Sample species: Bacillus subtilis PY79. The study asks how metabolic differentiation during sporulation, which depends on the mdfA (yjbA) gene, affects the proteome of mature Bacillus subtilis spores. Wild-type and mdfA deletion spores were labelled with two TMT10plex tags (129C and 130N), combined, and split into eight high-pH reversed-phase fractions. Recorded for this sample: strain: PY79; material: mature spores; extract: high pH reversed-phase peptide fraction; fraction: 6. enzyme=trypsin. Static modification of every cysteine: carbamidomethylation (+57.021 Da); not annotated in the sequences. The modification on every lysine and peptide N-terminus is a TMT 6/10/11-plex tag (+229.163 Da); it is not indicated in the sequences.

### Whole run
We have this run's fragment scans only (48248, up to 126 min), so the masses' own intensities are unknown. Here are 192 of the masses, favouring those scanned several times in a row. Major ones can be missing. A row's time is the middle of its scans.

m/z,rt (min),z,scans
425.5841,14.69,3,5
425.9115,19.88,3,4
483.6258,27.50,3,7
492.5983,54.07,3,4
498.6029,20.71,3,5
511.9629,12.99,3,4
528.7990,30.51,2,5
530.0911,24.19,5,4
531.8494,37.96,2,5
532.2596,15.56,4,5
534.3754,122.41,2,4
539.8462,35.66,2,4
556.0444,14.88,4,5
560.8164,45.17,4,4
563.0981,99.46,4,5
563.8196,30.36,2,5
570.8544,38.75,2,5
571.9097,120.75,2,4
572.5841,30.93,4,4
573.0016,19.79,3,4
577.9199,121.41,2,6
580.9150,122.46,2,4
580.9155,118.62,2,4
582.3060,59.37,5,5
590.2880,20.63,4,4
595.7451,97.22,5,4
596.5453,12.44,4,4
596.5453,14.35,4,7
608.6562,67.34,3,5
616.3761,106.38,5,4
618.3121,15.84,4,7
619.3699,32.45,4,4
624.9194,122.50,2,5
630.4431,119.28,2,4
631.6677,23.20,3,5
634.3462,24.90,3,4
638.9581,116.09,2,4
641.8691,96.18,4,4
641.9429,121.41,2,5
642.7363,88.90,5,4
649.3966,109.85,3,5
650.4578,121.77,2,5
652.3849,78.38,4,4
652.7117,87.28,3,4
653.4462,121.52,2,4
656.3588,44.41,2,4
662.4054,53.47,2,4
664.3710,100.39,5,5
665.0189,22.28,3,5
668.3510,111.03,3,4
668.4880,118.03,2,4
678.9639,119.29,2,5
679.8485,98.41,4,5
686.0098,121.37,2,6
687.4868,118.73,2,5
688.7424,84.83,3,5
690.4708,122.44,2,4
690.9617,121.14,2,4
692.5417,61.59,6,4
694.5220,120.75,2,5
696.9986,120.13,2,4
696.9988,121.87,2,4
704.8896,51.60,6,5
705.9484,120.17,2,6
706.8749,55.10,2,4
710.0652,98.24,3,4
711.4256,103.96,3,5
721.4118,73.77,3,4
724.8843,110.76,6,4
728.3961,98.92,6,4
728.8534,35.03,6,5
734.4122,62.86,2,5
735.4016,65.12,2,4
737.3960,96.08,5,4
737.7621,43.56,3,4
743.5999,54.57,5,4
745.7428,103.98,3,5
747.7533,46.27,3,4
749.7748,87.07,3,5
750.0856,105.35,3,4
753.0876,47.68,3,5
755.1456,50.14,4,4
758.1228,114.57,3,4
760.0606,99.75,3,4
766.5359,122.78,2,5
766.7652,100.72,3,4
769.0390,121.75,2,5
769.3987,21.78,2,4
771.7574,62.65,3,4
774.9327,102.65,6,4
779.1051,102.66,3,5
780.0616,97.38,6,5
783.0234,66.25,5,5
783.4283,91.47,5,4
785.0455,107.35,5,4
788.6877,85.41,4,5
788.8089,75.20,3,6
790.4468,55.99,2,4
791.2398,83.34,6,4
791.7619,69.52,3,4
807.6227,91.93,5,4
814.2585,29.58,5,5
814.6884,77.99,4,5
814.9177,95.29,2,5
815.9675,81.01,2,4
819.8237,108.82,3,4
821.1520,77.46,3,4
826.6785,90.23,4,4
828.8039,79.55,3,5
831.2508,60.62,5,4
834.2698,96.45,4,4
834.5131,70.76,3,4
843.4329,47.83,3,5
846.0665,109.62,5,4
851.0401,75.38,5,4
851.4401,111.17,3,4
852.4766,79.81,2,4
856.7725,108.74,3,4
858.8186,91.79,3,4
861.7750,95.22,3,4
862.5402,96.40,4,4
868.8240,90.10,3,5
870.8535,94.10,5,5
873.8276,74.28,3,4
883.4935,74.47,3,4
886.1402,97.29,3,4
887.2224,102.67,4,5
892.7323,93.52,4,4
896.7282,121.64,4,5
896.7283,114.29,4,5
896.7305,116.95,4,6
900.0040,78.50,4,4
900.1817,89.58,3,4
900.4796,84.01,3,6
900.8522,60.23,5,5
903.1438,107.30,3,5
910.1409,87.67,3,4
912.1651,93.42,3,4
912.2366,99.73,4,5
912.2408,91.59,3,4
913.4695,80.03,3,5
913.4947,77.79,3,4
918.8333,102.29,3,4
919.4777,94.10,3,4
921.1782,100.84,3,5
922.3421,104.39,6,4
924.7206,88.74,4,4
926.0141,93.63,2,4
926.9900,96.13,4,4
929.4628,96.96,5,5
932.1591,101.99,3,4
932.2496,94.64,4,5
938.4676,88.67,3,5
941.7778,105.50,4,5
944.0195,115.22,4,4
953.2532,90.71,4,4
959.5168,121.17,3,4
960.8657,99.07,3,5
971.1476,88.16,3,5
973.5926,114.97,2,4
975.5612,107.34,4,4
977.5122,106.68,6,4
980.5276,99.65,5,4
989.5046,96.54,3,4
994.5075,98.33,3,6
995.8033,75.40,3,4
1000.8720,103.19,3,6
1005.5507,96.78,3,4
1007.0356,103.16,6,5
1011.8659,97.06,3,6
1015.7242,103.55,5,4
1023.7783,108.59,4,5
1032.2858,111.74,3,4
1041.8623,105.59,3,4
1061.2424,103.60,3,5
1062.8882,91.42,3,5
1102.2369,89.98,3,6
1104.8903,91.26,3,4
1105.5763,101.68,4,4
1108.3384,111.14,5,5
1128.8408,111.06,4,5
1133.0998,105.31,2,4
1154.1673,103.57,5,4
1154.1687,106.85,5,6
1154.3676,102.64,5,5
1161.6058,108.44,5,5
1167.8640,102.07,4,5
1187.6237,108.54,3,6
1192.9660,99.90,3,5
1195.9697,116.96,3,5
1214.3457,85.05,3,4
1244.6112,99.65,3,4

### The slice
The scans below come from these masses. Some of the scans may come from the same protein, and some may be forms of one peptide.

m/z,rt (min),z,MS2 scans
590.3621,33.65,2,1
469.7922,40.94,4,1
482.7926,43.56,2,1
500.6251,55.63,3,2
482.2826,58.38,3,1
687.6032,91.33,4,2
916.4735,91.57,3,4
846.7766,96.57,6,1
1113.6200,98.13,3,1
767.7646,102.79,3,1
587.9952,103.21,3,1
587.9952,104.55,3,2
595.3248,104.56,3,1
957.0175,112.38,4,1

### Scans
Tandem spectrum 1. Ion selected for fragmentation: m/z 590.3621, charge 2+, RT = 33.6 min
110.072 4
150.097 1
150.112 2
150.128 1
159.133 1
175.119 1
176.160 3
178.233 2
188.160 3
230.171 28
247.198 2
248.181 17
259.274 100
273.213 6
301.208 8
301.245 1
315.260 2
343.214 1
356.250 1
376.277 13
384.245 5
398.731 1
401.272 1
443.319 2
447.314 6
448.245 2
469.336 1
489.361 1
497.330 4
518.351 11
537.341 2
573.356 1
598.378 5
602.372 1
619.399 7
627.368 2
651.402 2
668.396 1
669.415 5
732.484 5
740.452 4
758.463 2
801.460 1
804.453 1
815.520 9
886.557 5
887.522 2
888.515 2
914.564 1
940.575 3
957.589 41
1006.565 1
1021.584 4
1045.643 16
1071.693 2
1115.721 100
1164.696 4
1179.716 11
Best hit: AM(ox)LTAAK
P(correct): 0.90
Source protein: Putative amidohydrolase YhaA (yhaA, O07598)
Assigned peaks:
230.17	cleaved tag
376.28	y1
518.35	y3
1179.72	p
815.52	y6-CH4SO
301.21	b1
619.40	y4
447.31	y2
273.21	a1
598.38	b4-CH4SO
384.25	b2-CH4SO
732.48	y5
669.42	b5-CH4SO
497.33	b3-CH4SO
740.45	b6-CH4SO
448.25	b2
602.37	y4-NH3
804.45	b6

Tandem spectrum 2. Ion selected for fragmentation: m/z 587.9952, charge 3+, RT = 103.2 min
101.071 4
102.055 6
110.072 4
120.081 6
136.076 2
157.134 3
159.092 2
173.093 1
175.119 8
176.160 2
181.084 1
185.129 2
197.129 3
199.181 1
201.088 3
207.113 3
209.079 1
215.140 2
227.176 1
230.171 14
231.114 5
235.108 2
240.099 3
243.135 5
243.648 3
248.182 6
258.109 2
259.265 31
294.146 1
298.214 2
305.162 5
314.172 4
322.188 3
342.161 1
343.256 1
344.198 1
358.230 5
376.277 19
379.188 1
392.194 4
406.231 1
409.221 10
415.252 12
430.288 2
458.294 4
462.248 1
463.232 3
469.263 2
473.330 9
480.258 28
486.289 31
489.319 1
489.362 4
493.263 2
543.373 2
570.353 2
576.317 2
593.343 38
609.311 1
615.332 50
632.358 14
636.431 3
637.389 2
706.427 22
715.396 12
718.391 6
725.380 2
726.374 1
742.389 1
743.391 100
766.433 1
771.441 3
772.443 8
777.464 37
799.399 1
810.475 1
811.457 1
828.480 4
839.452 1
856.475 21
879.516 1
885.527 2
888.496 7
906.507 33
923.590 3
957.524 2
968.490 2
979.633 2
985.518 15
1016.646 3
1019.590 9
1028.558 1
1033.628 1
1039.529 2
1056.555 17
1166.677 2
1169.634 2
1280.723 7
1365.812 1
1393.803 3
Best hit: QGAEQIEAILASFR
P(correct): 0.99
Source protein: Phosphoglucomutase (pgcA, P18159)
Assigned peaks:
743.39	b5
615.33	b4
593.34	y5
777.46	y7
906.51	y8
486.29	b3
480.26	y4
706.43	y6
856.48	b6
1056.56	b8
985.52	b7
230.17	cleaved tag
715.40	a5
415.25	b2
409.22	y3
1019.59	y9
175.12	y1
888.50	y8-H2O
120.08	imm F
102.06	imm E
243.14	internal IE
305.16	y2-NH3
358.23	b1
458.29	a3
314.17	internal IEA
392.19	y3-NH3
101.07	imm Q
828.48	a6
240.10	internal EQ-H2O
157.13	internal AI-CO
463.23	y4-NH3
207.11	internal SF-CO
201.09	internal AE
322.19	y2
185.13	internal AI
258.11	internal EQ
1039.53	b8-NH3
968.49	b7-NH3
576.32	y5-NH3
469.26	b3-NH3
725.38	b5-H2O
957.52	a7
1169.63	b9
235.11	internal SF
298.21	internal AIL
215.14	internal IE-CO
839.45	b6-NH3
199.18	internal IL-CO
227.18	internal IL
1028.56	a8
173.09	internal AE-CO
462.25	y4-H2O
Likely co-fragmented peptide: SLLNDILEFNK (3+), giving y1 376.28, b2 430.29, b3 543.37, y3 637.39, y4 766.43, b5 772.44, y5 879.52, b6 885.53

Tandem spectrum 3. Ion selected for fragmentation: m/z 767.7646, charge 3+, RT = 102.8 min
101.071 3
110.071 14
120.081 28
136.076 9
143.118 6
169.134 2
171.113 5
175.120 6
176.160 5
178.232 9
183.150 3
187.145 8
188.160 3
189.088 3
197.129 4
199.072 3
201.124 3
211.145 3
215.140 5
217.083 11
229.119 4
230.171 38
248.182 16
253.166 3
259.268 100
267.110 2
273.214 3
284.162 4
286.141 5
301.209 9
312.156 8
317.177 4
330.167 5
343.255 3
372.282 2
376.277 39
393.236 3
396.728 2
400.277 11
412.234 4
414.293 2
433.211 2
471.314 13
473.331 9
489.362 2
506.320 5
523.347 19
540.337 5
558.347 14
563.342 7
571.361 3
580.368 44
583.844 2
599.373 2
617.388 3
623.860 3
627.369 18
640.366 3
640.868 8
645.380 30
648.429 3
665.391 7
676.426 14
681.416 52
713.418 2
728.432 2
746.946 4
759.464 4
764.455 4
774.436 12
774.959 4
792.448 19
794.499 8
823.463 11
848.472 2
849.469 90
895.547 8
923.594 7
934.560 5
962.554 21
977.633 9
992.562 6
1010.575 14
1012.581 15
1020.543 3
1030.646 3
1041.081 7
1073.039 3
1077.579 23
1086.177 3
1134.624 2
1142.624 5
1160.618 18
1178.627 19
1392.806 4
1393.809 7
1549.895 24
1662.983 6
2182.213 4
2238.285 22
Best hit: AVASSFGLDTIDTLTGFK
P(correct): 0.99
Source protein: Phosphoglucomutase (pgcA, P18159)
Assigned peaks:
849.47	b7
681.42	y4
580.37	y3
376.28	y1
230.17	cleaved tag
645.38	b5
120.08	imm F
1077.58	b9
962.55	b8
523.35	y2
1178.63	b10
792.45	b6
1160.62	b10-H2O
627.37	b5-H2O
558.35	b4
1010.58	y7
471.31	b3
774.44	b6-H2O
217.08	internal DT
400.28	b2
301.21	b1
794.50	y5
312.16	internal LDT-H2O
895.55	y6
187.15	internal TI-CO
563.34	y3-NH3
992.56	y7-H2O
143.12	internal VA-CO
934.56	a8
215.14	internal TI
506.32	y2-NH3
330.17	internal LDT
171.11	internal VA
540.34	b4-H2O
286.14	internal GLD
764.46	a6
197.13	internal TI-H2O
229.12	internal LD
273.21	a1
201.12	internal LD-CO
199.07	internal DT-H2O
189.09	internal DT-CO
617.39	a5
372.28	a2
433.21	internal FGLD

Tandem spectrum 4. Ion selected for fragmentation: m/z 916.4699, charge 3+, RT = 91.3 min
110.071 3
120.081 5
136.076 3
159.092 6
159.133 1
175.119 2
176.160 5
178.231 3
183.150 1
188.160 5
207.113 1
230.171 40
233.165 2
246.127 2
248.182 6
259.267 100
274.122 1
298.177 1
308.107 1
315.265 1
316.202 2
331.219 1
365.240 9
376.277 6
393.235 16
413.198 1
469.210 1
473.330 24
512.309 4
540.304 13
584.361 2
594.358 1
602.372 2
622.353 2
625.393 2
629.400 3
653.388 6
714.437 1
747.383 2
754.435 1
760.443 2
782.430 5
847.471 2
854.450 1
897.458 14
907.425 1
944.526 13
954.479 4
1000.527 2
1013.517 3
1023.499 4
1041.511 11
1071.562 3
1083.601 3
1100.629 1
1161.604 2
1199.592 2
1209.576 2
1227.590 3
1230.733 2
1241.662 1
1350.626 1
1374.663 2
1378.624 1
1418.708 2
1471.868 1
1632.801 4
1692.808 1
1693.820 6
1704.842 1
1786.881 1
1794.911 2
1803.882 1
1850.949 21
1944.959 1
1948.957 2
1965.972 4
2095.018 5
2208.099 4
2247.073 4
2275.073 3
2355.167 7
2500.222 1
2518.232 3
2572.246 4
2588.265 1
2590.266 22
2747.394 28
Best hit: YFLEDGSWFCLRPSGTEPK
P(correct): 0.99
Source protein: Phosphoglucomutase (pgcA, P18159)
Assigned peaks:
230.17	cleaved tag
2747.39	p
473.33	y2
1850.95	y14
393.24	b1
897.46	b5
944.53	y7
540.30	b2
1041.51	b7
365.24	a1
2355.17	y18
159.09	imm W
653.39	b3
376.28	y1
120.08	imm F
782.43	b4
2095.02	y16
512.31	a2
2208.10	y17
1965.97	y15
2247.07	a17
1023.50	b7-H2O
954.48	b6
1083.60	y8-NH3
1227.59	b8
1013.52	a7
2275.07	b17
136.08	imm Y
760.44	y5
847.47	y6
1199.59	a8
625.39	a3
1374.66	b9
602.37	y3
584.36	y3-H2O
1209.58	b8-H2O
1948.96	y15-NH3
1803.88	b12
754.44	a4
274.12	internal SW
1100.63	y8
308.11	internal FC

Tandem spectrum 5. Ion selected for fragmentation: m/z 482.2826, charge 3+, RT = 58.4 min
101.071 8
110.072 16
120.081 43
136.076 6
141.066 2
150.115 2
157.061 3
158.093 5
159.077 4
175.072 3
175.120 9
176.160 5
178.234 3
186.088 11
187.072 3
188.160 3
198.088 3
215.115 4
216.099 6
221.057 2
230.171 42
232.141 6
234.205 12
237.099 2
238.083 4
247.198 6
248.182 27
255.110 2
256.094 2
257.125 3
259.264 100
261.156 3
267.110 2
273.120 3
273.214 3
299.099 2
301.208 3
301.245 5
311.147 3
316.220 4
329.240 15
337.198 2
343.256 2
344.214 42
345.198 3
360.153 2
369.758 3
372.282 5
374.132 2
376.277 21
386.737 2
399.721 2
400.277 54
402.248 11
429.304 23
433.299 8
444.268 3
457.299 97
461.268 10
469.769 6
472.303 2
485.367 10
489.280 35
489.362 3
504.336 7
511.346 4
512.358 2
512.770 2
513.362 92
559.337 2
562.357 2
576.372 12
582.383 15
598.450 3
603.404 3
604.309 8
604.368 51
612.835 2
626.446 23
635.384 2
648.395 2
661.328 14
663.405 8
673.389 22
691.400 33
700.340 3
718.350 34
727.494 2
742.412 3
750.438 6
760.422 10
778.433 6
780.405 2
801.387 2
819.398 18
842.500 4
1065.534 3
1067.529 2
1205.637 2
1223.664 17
Best hit: VALITGGDSGIGR
P(correct): 0.50
Other candidates: VAIITGGDSGIGR (0.50)
Mass alone cannot separate the I and L versions.
Source protein: General stress protein 39 (ydaD, P80873) (or a close relative)
Assigned peaks for the leading candidate:
513.36	b3
400.28	b2
230.17	cleaved tag
489.28	y5
718.35	y8
626.45	b4
819.40	y9
329.24	b1
661.33	y7
402.25	y4
485.37	a3
175.12	y1
604.31	y6
232.14	y2
216.10	internal TGG
301.25	a1
372.28	a2
158.09	y1-NH3
215.12	y2-NH3
598.45	a4
198.09	internal TGG-H2O
700.34	y8-H2O
801.39	y9-H2O
727.49	b5

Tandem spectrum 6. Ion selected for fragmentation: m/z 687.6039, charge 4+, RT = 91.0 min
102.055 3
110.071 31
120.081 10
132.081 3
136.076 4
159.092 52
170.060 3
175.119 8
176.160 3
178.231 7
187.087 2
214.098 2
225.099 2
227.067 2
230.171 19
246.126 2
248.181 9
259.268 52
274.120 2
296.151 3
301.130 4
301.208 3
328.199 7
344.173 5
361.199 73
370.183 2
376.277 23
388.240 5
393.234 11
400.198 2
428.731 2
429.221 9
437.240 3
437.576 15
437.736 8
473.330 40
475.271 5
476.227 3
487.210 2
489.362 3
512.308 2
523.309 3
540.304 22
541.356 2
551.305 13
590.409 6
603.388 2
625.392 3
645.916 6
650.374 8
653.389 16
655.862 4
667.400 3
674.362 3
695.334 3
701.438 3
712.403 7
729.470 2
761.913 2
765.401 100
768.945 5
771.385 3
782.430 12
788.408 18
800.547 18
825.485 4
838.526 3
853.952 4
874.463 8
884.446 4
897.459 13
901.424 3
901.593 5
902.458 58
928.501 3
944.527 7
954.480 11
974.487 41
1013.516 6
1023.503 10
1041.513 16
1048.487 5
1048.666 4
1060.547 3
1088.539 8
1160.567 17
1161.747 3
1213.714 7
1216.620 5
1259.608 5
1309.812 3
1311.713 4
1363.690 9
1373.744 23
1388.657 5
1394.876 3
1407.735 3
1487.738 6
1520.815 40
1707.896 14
Same neutral mass as scan 4, in a different charge state and at about the same time. Recurring here: scan 4's b3, b4, b5, b6, b7, y1, y2 and y7.
Best hit: YFLEDGSWFCLRPSGTEPK
P(correct): 0.99
Source protein: Phosphoglucomutase (pgcA, P18159)
Assigned peaks:
159.09	imm W
974.49	y15-H2O++
1520.82	y11
473.33	y2
376.28	y1
1373.74	y10
540.30	b2
230.17	cleaved tag
1041.51	b7
653.39	b3
897.46	b5
782.43	b4
393.23	b1
954.48	b6
120.08	imm F
1023.50	b7-H2O
944.53	y7
1213.71	y9
1013.52	a7
136.08	imm Y
853.95	y12++
625.39	a3
102.06	imm E
512.31	a2
Likely co-fragmented peptide: ASYVDHWWNVVDWR (3+), giving y1 175.12, y2 361.20, b2 388.24, y3 476.23, b3 551.31, b4 650.37, y5 674.36, b5 765.40, y6 788.41, b6 902.46, b7 1088.54, y8 1160.57, b9 1388.66, b10 1487.74

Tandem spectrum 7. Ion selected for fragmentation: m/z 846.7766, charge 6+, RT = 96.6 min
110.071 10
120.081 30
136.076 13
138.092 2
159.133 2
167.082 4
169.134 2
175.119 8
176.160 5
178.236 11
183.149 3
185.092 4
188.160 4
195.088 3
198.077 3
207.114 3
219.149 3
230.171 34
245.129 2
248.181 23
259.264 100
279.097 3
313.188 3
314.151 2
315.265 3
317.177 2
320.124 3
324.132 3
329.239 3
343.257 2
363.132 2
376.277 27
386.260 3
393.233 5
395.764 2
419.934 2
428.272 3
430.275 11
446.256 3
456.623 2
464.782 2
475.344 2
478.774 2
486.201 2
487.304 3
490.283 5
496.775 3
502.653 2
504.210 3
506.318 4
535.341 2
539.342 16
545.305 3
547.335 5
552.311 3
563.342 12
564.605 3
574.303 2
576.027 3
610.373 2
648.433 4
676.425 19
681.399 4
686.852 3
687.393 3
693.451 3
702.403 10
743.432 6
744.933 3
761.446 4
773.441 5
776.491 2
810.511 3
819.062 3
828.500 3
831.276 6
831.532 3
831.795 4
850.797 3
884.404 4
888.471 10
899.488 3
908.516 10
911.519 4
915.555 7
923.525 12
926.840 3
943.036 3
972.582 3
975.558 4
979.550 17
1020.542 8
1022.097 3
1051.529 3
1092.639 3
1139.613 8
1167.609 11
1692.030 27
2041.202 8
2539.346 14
Best hit: unknown

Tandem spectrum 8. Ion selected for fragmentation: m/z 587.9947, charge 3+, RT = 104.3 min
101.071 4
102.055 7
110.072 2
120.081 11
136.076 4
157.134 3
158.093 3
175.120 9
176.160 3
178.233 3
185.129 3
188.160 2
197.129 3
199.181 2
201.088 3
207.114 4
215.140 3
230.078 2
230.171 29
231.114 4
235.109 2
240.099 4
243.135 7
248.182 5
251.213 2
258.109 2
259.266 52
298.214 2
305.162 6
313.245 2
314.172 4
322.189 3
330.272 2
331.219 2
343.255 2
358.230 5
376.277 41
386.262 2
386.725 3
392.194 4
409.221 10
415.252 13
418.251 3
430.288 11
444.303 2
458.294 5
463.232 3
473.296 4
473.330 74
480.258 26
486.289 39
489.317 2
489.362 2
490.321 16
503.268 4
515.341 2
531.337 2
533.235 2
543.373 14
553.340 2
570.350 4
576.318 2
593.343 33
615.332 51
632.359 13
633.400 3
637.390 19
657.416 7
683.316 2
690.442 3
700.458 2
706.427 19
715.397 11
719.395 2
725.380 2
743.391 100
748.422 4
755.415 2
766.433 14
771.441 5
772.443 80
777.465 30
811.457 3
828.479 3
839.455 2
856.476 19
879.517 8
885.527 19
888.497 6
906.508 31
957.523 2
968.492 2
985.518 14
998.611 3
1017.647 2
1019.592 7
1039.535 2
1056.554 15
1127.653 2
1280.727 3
Same precursor as scan 2. Recurring here: scan 2's y2, y3, y4, y5, y6, y7, y8 and y9.
Best hit: QGAEQIEAILASFR
P(correct): 0.99
Source protein: Phosphoglucomutase (pgcA, P18159)
Assigned peaks:
743.39	b5
615.33	b4
486.29	b3
593.34	y5
906.51	y8
777.47	y7
230.17	cleaved tag
480.26	y4
856.48	b6
706.43	y6
1056.55	b8
985.52	b7
415.25	b2
715.40	a5
120.08	imm F
409.22	y3
175.12	y1
1019.59	y9
243.14	internal IE
102.06	imm E
888.50	y8-H2O
305.16	y2-NH3
458.29	a3
358.23	b1
101.07	imm Q
392.19	y3-NH3
240.10	internal EQ-H2O
314.17	internal IEA
207.11	internal SF-CO
201.09	internal AE
828.48	a6
322.19	y2
157.13	internal AI-CO
463.23	y4-NH3
158.09	y1-NH3
215.14	internal IE-CO
185.13	internal AI
725.38	b5-H2O
298.21	internal AIL
258.11	internal EQ
968.49	b7-NH3
1039.54	b8-NH3
839.46	b6-NH3
235.11	internal SF
576.32	y5-NH3
957.52	a7
Likely co-fragmented peptide: SLLNDILEFNK (3+), giving y1 376.28, b2 430.29, y2 490.32, b3 543.37, y3 637.39, b4 657.42, y4 766.43, b5 772.44, y5 879.52, b6 885.53, b7 998.61, b8 1127.65

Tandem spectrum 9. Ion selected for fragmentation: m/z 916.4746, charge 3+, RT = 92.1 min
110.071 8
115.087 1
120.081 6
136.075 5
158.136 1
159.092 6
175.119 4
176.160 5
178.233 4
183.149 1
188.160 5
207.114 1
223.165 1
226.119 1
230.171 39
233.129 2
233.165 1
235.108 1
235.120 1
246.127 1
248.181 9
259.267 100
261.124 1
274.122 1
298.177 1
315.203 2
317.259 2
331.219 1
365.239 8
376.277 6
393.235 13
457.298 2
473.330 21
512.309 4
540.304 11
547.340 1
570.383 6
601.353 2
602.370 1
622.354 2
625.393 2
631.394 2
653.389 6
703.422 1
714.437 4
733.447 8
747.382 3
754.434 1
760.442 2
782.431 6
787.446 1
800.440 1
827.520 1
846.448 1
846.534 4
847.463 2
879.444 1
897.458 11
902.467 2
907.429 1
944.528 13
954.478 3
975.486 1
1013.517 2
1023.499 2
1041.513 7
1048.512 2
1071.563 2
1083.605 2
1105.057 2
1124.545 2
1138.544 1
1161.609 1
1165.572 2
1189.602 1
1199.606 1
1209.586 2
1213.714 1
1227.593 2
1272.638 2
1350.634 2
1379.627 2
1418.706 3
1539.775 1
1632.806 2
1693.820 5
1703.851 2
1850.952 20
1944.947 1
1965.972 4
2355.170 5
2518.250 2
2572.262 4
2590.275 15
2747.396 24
Same precursor as scan 4. The peaks in common include that scan's y1, y2, y3, y5, y7, y14, y15 and y18.
Best hit: YFLEDGSWFCLRPSGTEPK
P(correct): 0.90
Source protein: Phosphoglucomutase (pgcA, P18159)
Assigned peaks:
230.17	cleaved tag
2747.40	p
473.33	y2
1850.95	y14
393.24	b1
944.53	y7
540.30	b2
897.46	b5
365.24	a1
1041.51	b7
782.43	b4
376.28	y1
653.39	b3
120.08	imm F
159.09	imm W
2355.17	y18
136.08	imm Y
1965.97	y15
512.31	a2
954.48	b6
1023.50	b7-H2O
1083.61	y8-NH3
760.44	y5
625.39	a3
1227.59	b8
1013.52	a7
1209.59	b8-H2O
703.42	y4
1213.71	y9
602.37	y3
879.44	b5-H2O
754.43	a4

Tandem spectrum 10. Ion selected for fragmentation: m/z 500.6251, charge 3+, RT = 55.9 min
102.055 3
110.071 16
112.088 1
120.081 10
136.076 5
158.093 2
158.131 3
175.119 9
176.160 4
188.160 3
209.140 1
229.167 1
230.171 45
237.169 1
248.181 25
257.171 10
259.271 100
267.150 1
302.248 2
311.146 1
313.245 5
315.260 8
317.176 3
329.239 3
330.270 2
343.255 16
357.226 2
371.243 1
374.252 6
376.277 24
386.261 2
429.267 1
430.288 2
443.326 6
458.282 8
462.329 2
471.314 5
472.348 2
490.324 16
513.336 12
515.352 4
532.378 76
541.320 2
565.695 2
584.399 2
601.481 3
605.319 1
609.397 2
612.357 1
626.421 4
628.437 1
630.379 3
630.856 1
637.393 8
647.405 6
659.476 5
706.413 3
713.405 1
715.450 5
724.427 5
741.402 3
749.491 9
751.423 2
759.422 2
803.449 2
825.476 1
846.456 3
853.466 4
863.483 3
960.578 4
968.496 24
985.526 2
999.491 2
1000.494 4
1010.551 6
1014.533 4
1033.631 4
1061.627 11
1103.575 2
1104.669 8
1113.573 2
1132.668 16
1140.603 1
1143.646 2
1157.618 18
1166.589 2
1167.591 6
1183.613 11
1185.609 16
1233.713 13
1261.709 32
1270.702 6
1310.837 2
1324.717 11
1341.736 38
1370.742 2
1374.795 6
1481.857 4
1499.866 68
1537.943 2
Best hit: IFFSEDKR
P(correct): 0.99
Source protein: ATP-dependent protease PrkA (prkA, P39134)
Assigned peaks:
532.38	y2
1499.87	p
230.17	cleaved tag
968.50	b6
1157.62	y7
343.26	b1
490.32	b2
120.08	imm F
175.12	y1
315.26	a1
637.39	b3
1010.55	y6
647.41	y3
724.43	b4
853.47	b5
515.35	y2-NH3
102.06	imm E
706.41	b4-H2O
863.48	y5
630.38	y3-NH3
846.46	y5-NH3
462.33	a2
158.09	y1-NH3
609.40	a3
759.42	y4-NH3
825.48	a5
112.09	imm R-NH3

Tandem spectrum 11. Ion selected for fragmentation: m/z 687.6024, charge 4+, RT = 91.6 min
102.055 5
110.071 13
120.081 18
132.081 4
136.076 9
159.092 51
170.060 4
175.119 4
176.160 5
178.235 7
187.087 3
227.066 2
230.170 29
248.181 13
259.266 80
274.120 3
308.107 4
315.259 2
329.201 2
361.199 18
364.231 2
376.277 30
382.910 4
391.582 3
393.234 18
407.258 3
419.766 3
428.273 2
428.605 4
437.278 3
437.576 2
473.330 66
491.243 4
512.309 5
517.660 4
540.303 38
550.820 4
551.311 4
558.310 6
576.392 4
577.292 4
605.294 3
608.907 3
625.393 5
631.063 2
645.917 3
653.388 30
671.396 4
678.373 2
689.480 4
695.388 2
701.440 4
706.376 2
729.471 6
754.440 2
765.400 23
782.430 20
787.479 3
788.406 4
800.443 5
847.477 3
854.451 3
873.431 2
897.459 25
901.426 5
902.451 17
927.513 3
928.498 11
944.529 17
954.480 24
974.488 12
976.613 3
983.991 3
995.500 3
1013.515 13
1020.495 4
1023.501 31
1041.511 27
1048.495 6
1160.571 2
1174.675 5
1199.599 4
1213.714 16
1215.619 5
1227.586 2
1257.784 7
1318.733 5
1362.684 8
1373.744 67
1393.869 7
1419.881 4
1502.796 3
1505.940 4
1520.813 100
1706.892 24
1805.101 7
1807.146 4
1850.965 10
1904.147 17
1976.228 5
Same precursor as scan 6. Recurring here: that scan's b6, b7, y1, y2, y7, y9, y10 and y11.
Best hit: YFLEDGSWFCLRPSGTEPK
P(correct): 0.99
Source protein: Phosphoglucomutase (pgcA, P18159)
Assigned peaks:
1520.81	y11
1373.74	y10
473.33	y2
159.09	imm W
540.30	b2
1023.50	b7-H2O
653.39	b3
376.28	y1
230.17	cleaved tag
1041.51	b7
897.46	b5
1706.89	y12
954.48	b6
782.43	b4
120.08	imm F
393.23	b1
944.53	y7
902.45	b12++
1213.71	y9
1013.52	a7
974.49	y15-H2O++
136.08	imm Y
102.06	imm E
512.31	a2
625.39	a3
1199.60	a8
577.29	internal FCLR
308.11	internal FC
550.82	y8++
1502.80	y11-H2O
274.12	internal SW
847.48	y6
754.44	a4
678.37	y10-H2O++
1227.59	b8

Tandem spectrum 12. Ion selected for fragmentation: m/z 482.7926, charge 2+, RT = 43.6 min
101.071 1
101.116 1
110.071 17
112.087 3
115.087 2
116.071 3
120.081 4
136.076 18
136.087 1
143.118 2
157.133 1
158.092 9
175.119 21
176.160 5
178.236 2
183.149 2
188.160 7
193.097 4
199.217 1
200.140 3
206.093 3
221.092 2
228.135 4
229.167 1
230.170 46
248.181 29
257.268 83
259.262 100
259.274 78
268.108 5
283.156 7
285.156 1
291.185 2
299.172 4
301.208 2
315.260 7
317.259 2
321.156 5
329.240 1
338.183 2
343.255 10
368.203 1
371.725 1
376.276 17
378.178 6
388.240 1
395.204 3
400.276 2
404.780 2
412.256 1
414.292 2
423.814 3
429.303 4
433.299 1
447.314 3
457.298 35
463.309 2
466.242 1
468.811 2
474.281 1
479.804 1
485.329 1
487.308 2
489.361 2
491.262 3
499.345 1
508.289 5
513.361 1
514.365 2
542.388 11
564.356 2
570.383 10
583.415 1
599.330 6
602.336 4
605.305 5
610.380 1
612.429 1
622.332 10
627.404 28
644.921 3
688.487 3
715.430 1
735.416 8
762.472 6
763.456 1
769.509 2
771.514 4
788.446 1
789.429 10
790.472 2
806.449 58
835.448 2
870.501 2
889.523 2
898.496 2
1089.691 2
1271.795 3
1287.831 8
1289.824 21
Best hit: GGLIGYR
P(correct): 0.30
Other candidates: GGLGIYR (0.10)
The peaks leave doubt about the order of one residue pair.
Assigned peaks for the leading candidate:
230.17	cleaved tag
457.30	b3
627.40	b5
175.12	y1
136.08	imm Y
542.39	a4
570.38	b4
158.09	y1-NH3
762.47	a6
378.18	y3-NH3
321.16	y2-NH3
508.29	y4
429.30	a3
395.20	y3
112.09	imm R-NH3
491.26	y4-NH3
790.47	b6
338.18	y2
474.28	p-NH3++

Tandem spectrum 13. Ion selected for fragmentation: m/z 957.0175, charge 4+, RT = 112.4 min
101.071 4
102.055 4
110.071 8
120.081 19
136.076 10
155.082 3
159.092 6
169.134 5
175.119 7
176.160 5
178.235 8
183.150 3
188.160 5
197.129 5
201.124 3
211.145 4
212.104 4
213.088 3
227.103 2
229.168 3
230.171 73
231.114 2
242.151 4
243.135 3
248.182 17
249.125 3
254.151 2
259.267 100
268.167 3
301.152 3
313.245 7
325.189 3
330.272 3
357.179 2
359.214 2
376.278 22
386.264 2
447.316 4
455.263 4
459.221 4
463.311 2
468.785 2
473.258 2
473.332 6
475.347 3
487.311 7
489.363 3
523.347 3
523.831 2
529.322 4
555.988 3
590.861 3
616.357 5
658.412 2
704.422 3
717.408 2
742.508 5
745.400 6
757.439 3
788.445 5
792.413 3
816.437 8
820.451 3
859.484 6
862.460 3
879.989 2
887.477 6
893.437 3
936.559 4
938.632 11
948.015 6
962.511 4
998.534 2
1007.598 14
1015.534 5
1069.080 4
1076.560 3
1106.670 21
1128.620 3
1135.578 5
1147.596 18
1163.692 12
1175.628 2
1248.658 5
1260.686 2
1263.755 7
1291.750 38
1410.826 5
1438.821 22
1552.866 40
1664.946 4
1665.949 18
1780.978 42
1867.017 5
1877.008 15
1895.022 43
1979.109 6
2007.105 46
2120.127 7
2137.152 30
Best hit: no reliable match

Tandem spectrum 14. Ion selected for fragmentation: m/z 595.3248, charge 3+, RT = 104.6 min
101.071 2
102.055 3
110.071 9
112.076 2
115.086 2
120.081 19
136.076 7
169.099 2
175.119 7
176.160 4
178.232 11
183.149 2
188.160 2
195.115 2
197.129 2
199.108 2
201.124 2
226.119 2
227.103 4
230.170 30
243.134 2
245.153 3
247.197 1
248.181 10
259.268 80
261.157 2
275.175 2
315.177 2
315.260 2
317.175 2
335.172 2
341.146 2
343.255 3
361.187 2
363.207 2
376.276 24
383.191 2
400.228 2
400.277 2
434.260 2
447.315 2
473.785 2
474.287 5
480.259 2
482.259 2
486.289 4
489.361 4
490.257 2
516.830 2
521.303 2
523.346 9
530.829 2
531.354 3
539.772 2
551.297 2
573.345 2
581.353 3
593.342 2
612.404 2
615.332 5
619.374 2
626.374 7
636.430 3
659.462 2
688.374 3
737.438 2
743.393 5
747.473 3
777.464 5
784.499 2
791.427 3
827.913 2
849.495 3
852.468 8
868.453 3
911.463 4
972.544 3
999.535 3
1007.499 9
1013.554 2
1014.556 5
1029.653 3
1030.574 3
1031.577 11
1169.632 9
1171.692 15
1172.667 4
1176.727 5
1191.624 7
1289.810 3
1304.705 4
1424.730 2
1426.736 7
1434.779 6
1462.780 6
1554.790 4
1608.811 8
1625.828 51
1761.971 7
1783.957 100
Best hit: QGAEQIEAILASFR and a sodium ion in place of a proton (+21.982 Da), position not fixed by the fragments
P(correct): 0.40
Source protein: Phosphoglucomutase (pgcA, P18159), if the peptide is right
Assigned peaks:
1783.96	p
230.17	cleaved tag
120.08	imm F
1169.63	y10
1007.50	b7
175.12	y1
1426.74	y13
1191.62	b9
1462.78	b12
1434.78	a12
777.46	y7
615.33	b4
743.39	b5
911.46	y8-NH3
1304.71	b10
486.29	b3
102.06	imm E
101.07	imm Q
480.26	y4
593.34	y5

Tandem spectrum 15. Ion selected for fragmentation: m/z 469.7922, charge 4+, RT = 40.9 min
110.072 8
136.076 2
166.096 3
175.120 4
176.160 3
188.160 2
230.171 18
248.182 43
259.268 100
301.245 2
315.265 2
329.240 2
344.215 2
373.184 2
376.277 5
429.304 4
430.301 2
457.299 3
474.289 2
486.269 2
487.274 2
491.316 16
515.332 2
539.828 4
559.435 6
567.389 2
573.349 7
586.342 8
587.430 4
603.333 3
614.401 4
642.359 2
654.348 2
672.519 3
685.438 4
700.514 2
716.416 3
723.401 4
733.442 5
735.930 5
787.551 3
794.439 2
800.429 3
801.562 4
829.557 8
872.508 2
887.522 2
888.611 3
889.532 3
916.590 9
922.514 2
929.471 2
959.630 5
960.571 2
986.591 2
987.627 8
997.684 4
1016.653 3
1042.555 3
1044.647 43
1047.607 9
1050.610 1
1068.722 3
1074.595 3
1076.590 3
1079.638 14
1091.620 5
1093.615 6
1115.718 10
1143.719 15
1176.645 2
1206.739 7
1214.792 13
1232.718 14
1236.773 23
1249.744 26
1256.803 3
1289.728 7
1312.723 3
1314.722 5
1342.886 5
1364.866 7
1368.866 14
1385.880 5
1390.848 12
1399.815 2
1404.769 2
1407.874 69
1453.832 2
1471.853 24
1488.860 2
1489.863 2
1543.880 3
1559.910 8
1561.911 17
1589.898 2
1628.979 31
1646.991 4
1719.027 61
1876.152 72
Best hit: VTKEQVQQTK
P(correct): 0.85
Source protein: Helicase C-terminal domain-containing protein (J5227_08580, A0A8I1WFT9)
Assigned peaks:
1876.15	p
1044.65	b5
230.17	cleaved tag
1143.72	b6
1115.72	a6
916.59	b4
733.44	y4
376.28	y1
716.42	y4-NH3
787.55	b3
1016.65	a5
960.57	y6
329.24	b1
301.25	a1

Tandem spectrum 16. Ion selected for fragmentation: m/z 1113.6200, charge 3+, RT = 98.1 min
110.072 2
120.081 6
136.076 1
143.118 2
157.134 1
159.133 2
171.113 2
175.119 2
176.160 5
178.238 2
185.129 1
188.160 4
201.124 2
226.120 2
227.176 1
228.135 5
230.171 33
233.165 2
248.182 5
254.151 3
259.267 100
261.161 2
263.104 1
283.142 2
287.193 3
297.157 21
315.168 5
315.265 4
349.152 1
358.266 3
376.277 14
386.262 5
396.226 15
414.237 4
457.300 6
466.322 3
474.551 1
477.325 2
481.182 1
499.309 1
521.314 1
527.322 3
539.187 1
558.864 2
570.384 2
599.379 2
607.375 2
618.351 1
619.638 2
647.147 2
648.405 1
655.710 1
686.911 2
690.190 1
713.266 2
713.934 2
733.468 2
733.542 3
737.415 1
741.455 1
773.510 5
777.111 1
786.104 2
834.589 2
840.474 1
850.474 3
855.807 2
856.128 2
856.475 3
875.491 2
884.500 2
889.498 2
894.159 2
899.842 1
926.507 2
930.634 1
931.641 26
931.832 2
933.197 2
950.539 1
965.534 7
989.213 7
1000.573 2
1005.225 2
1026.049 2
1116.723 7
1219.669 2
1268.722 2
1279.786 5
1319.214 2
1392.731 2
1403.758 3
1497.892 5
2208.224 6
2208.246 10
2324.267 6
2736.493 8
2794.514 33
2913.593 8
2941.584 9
Best hit: unassigned

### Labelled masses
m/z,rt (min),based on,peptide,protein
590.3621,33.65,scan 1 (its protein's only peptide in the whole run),AM(ox)LTAAK,yhaA (rests on one peptide)
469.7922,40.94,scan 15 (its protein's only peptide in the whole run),VTKEQVQQTK,Helicase C-terminal domain-containing protein (A0A8I1WFT9) (rests on one peptide)
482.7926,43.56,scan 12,GGLIGYR (only a guess),-
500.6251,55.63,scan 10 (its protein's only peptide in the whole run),IFFSEDKR,prkA (rests on one peptide)
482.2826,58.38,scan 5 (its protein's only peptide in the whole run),VALITGGDSGIGR (I or L uncertain),ydaD (or a close relative) (rests on one peptide)
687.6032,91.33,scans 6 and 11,YFLEDGSWFCLRPSGTEPK,pgcA
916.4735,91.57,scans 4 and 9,YFLEDGSWFCLRPSGTEPK,pgcA
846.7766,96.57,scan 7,not assigned,-
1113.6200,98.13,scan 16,not assigned,-
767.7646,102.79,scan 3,AVASSFGLDTIDTLTGFK,pgcA
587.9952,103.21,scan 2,QGAEQIEAILASFR,pgcA
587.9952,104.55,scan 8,QGAEQIEAILASFR,pgcA
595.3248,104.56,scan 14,QGAEQIEAILASFR with a sodium ion in place of a proton (+21.982 Da) (unlocalised) (only a guess),"pgcA, if the peptide is right"
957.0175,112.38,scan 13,not assigned,-

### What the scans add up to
- Scans 2, 3, 4, 6, 8, 9 and 11: 3 peptides of Phosphoglucomutase (pgcA, P18159). These scans cover residues 364-381, 467-480 and 524-542 of its 581 residues. Scan 14 may belong here too.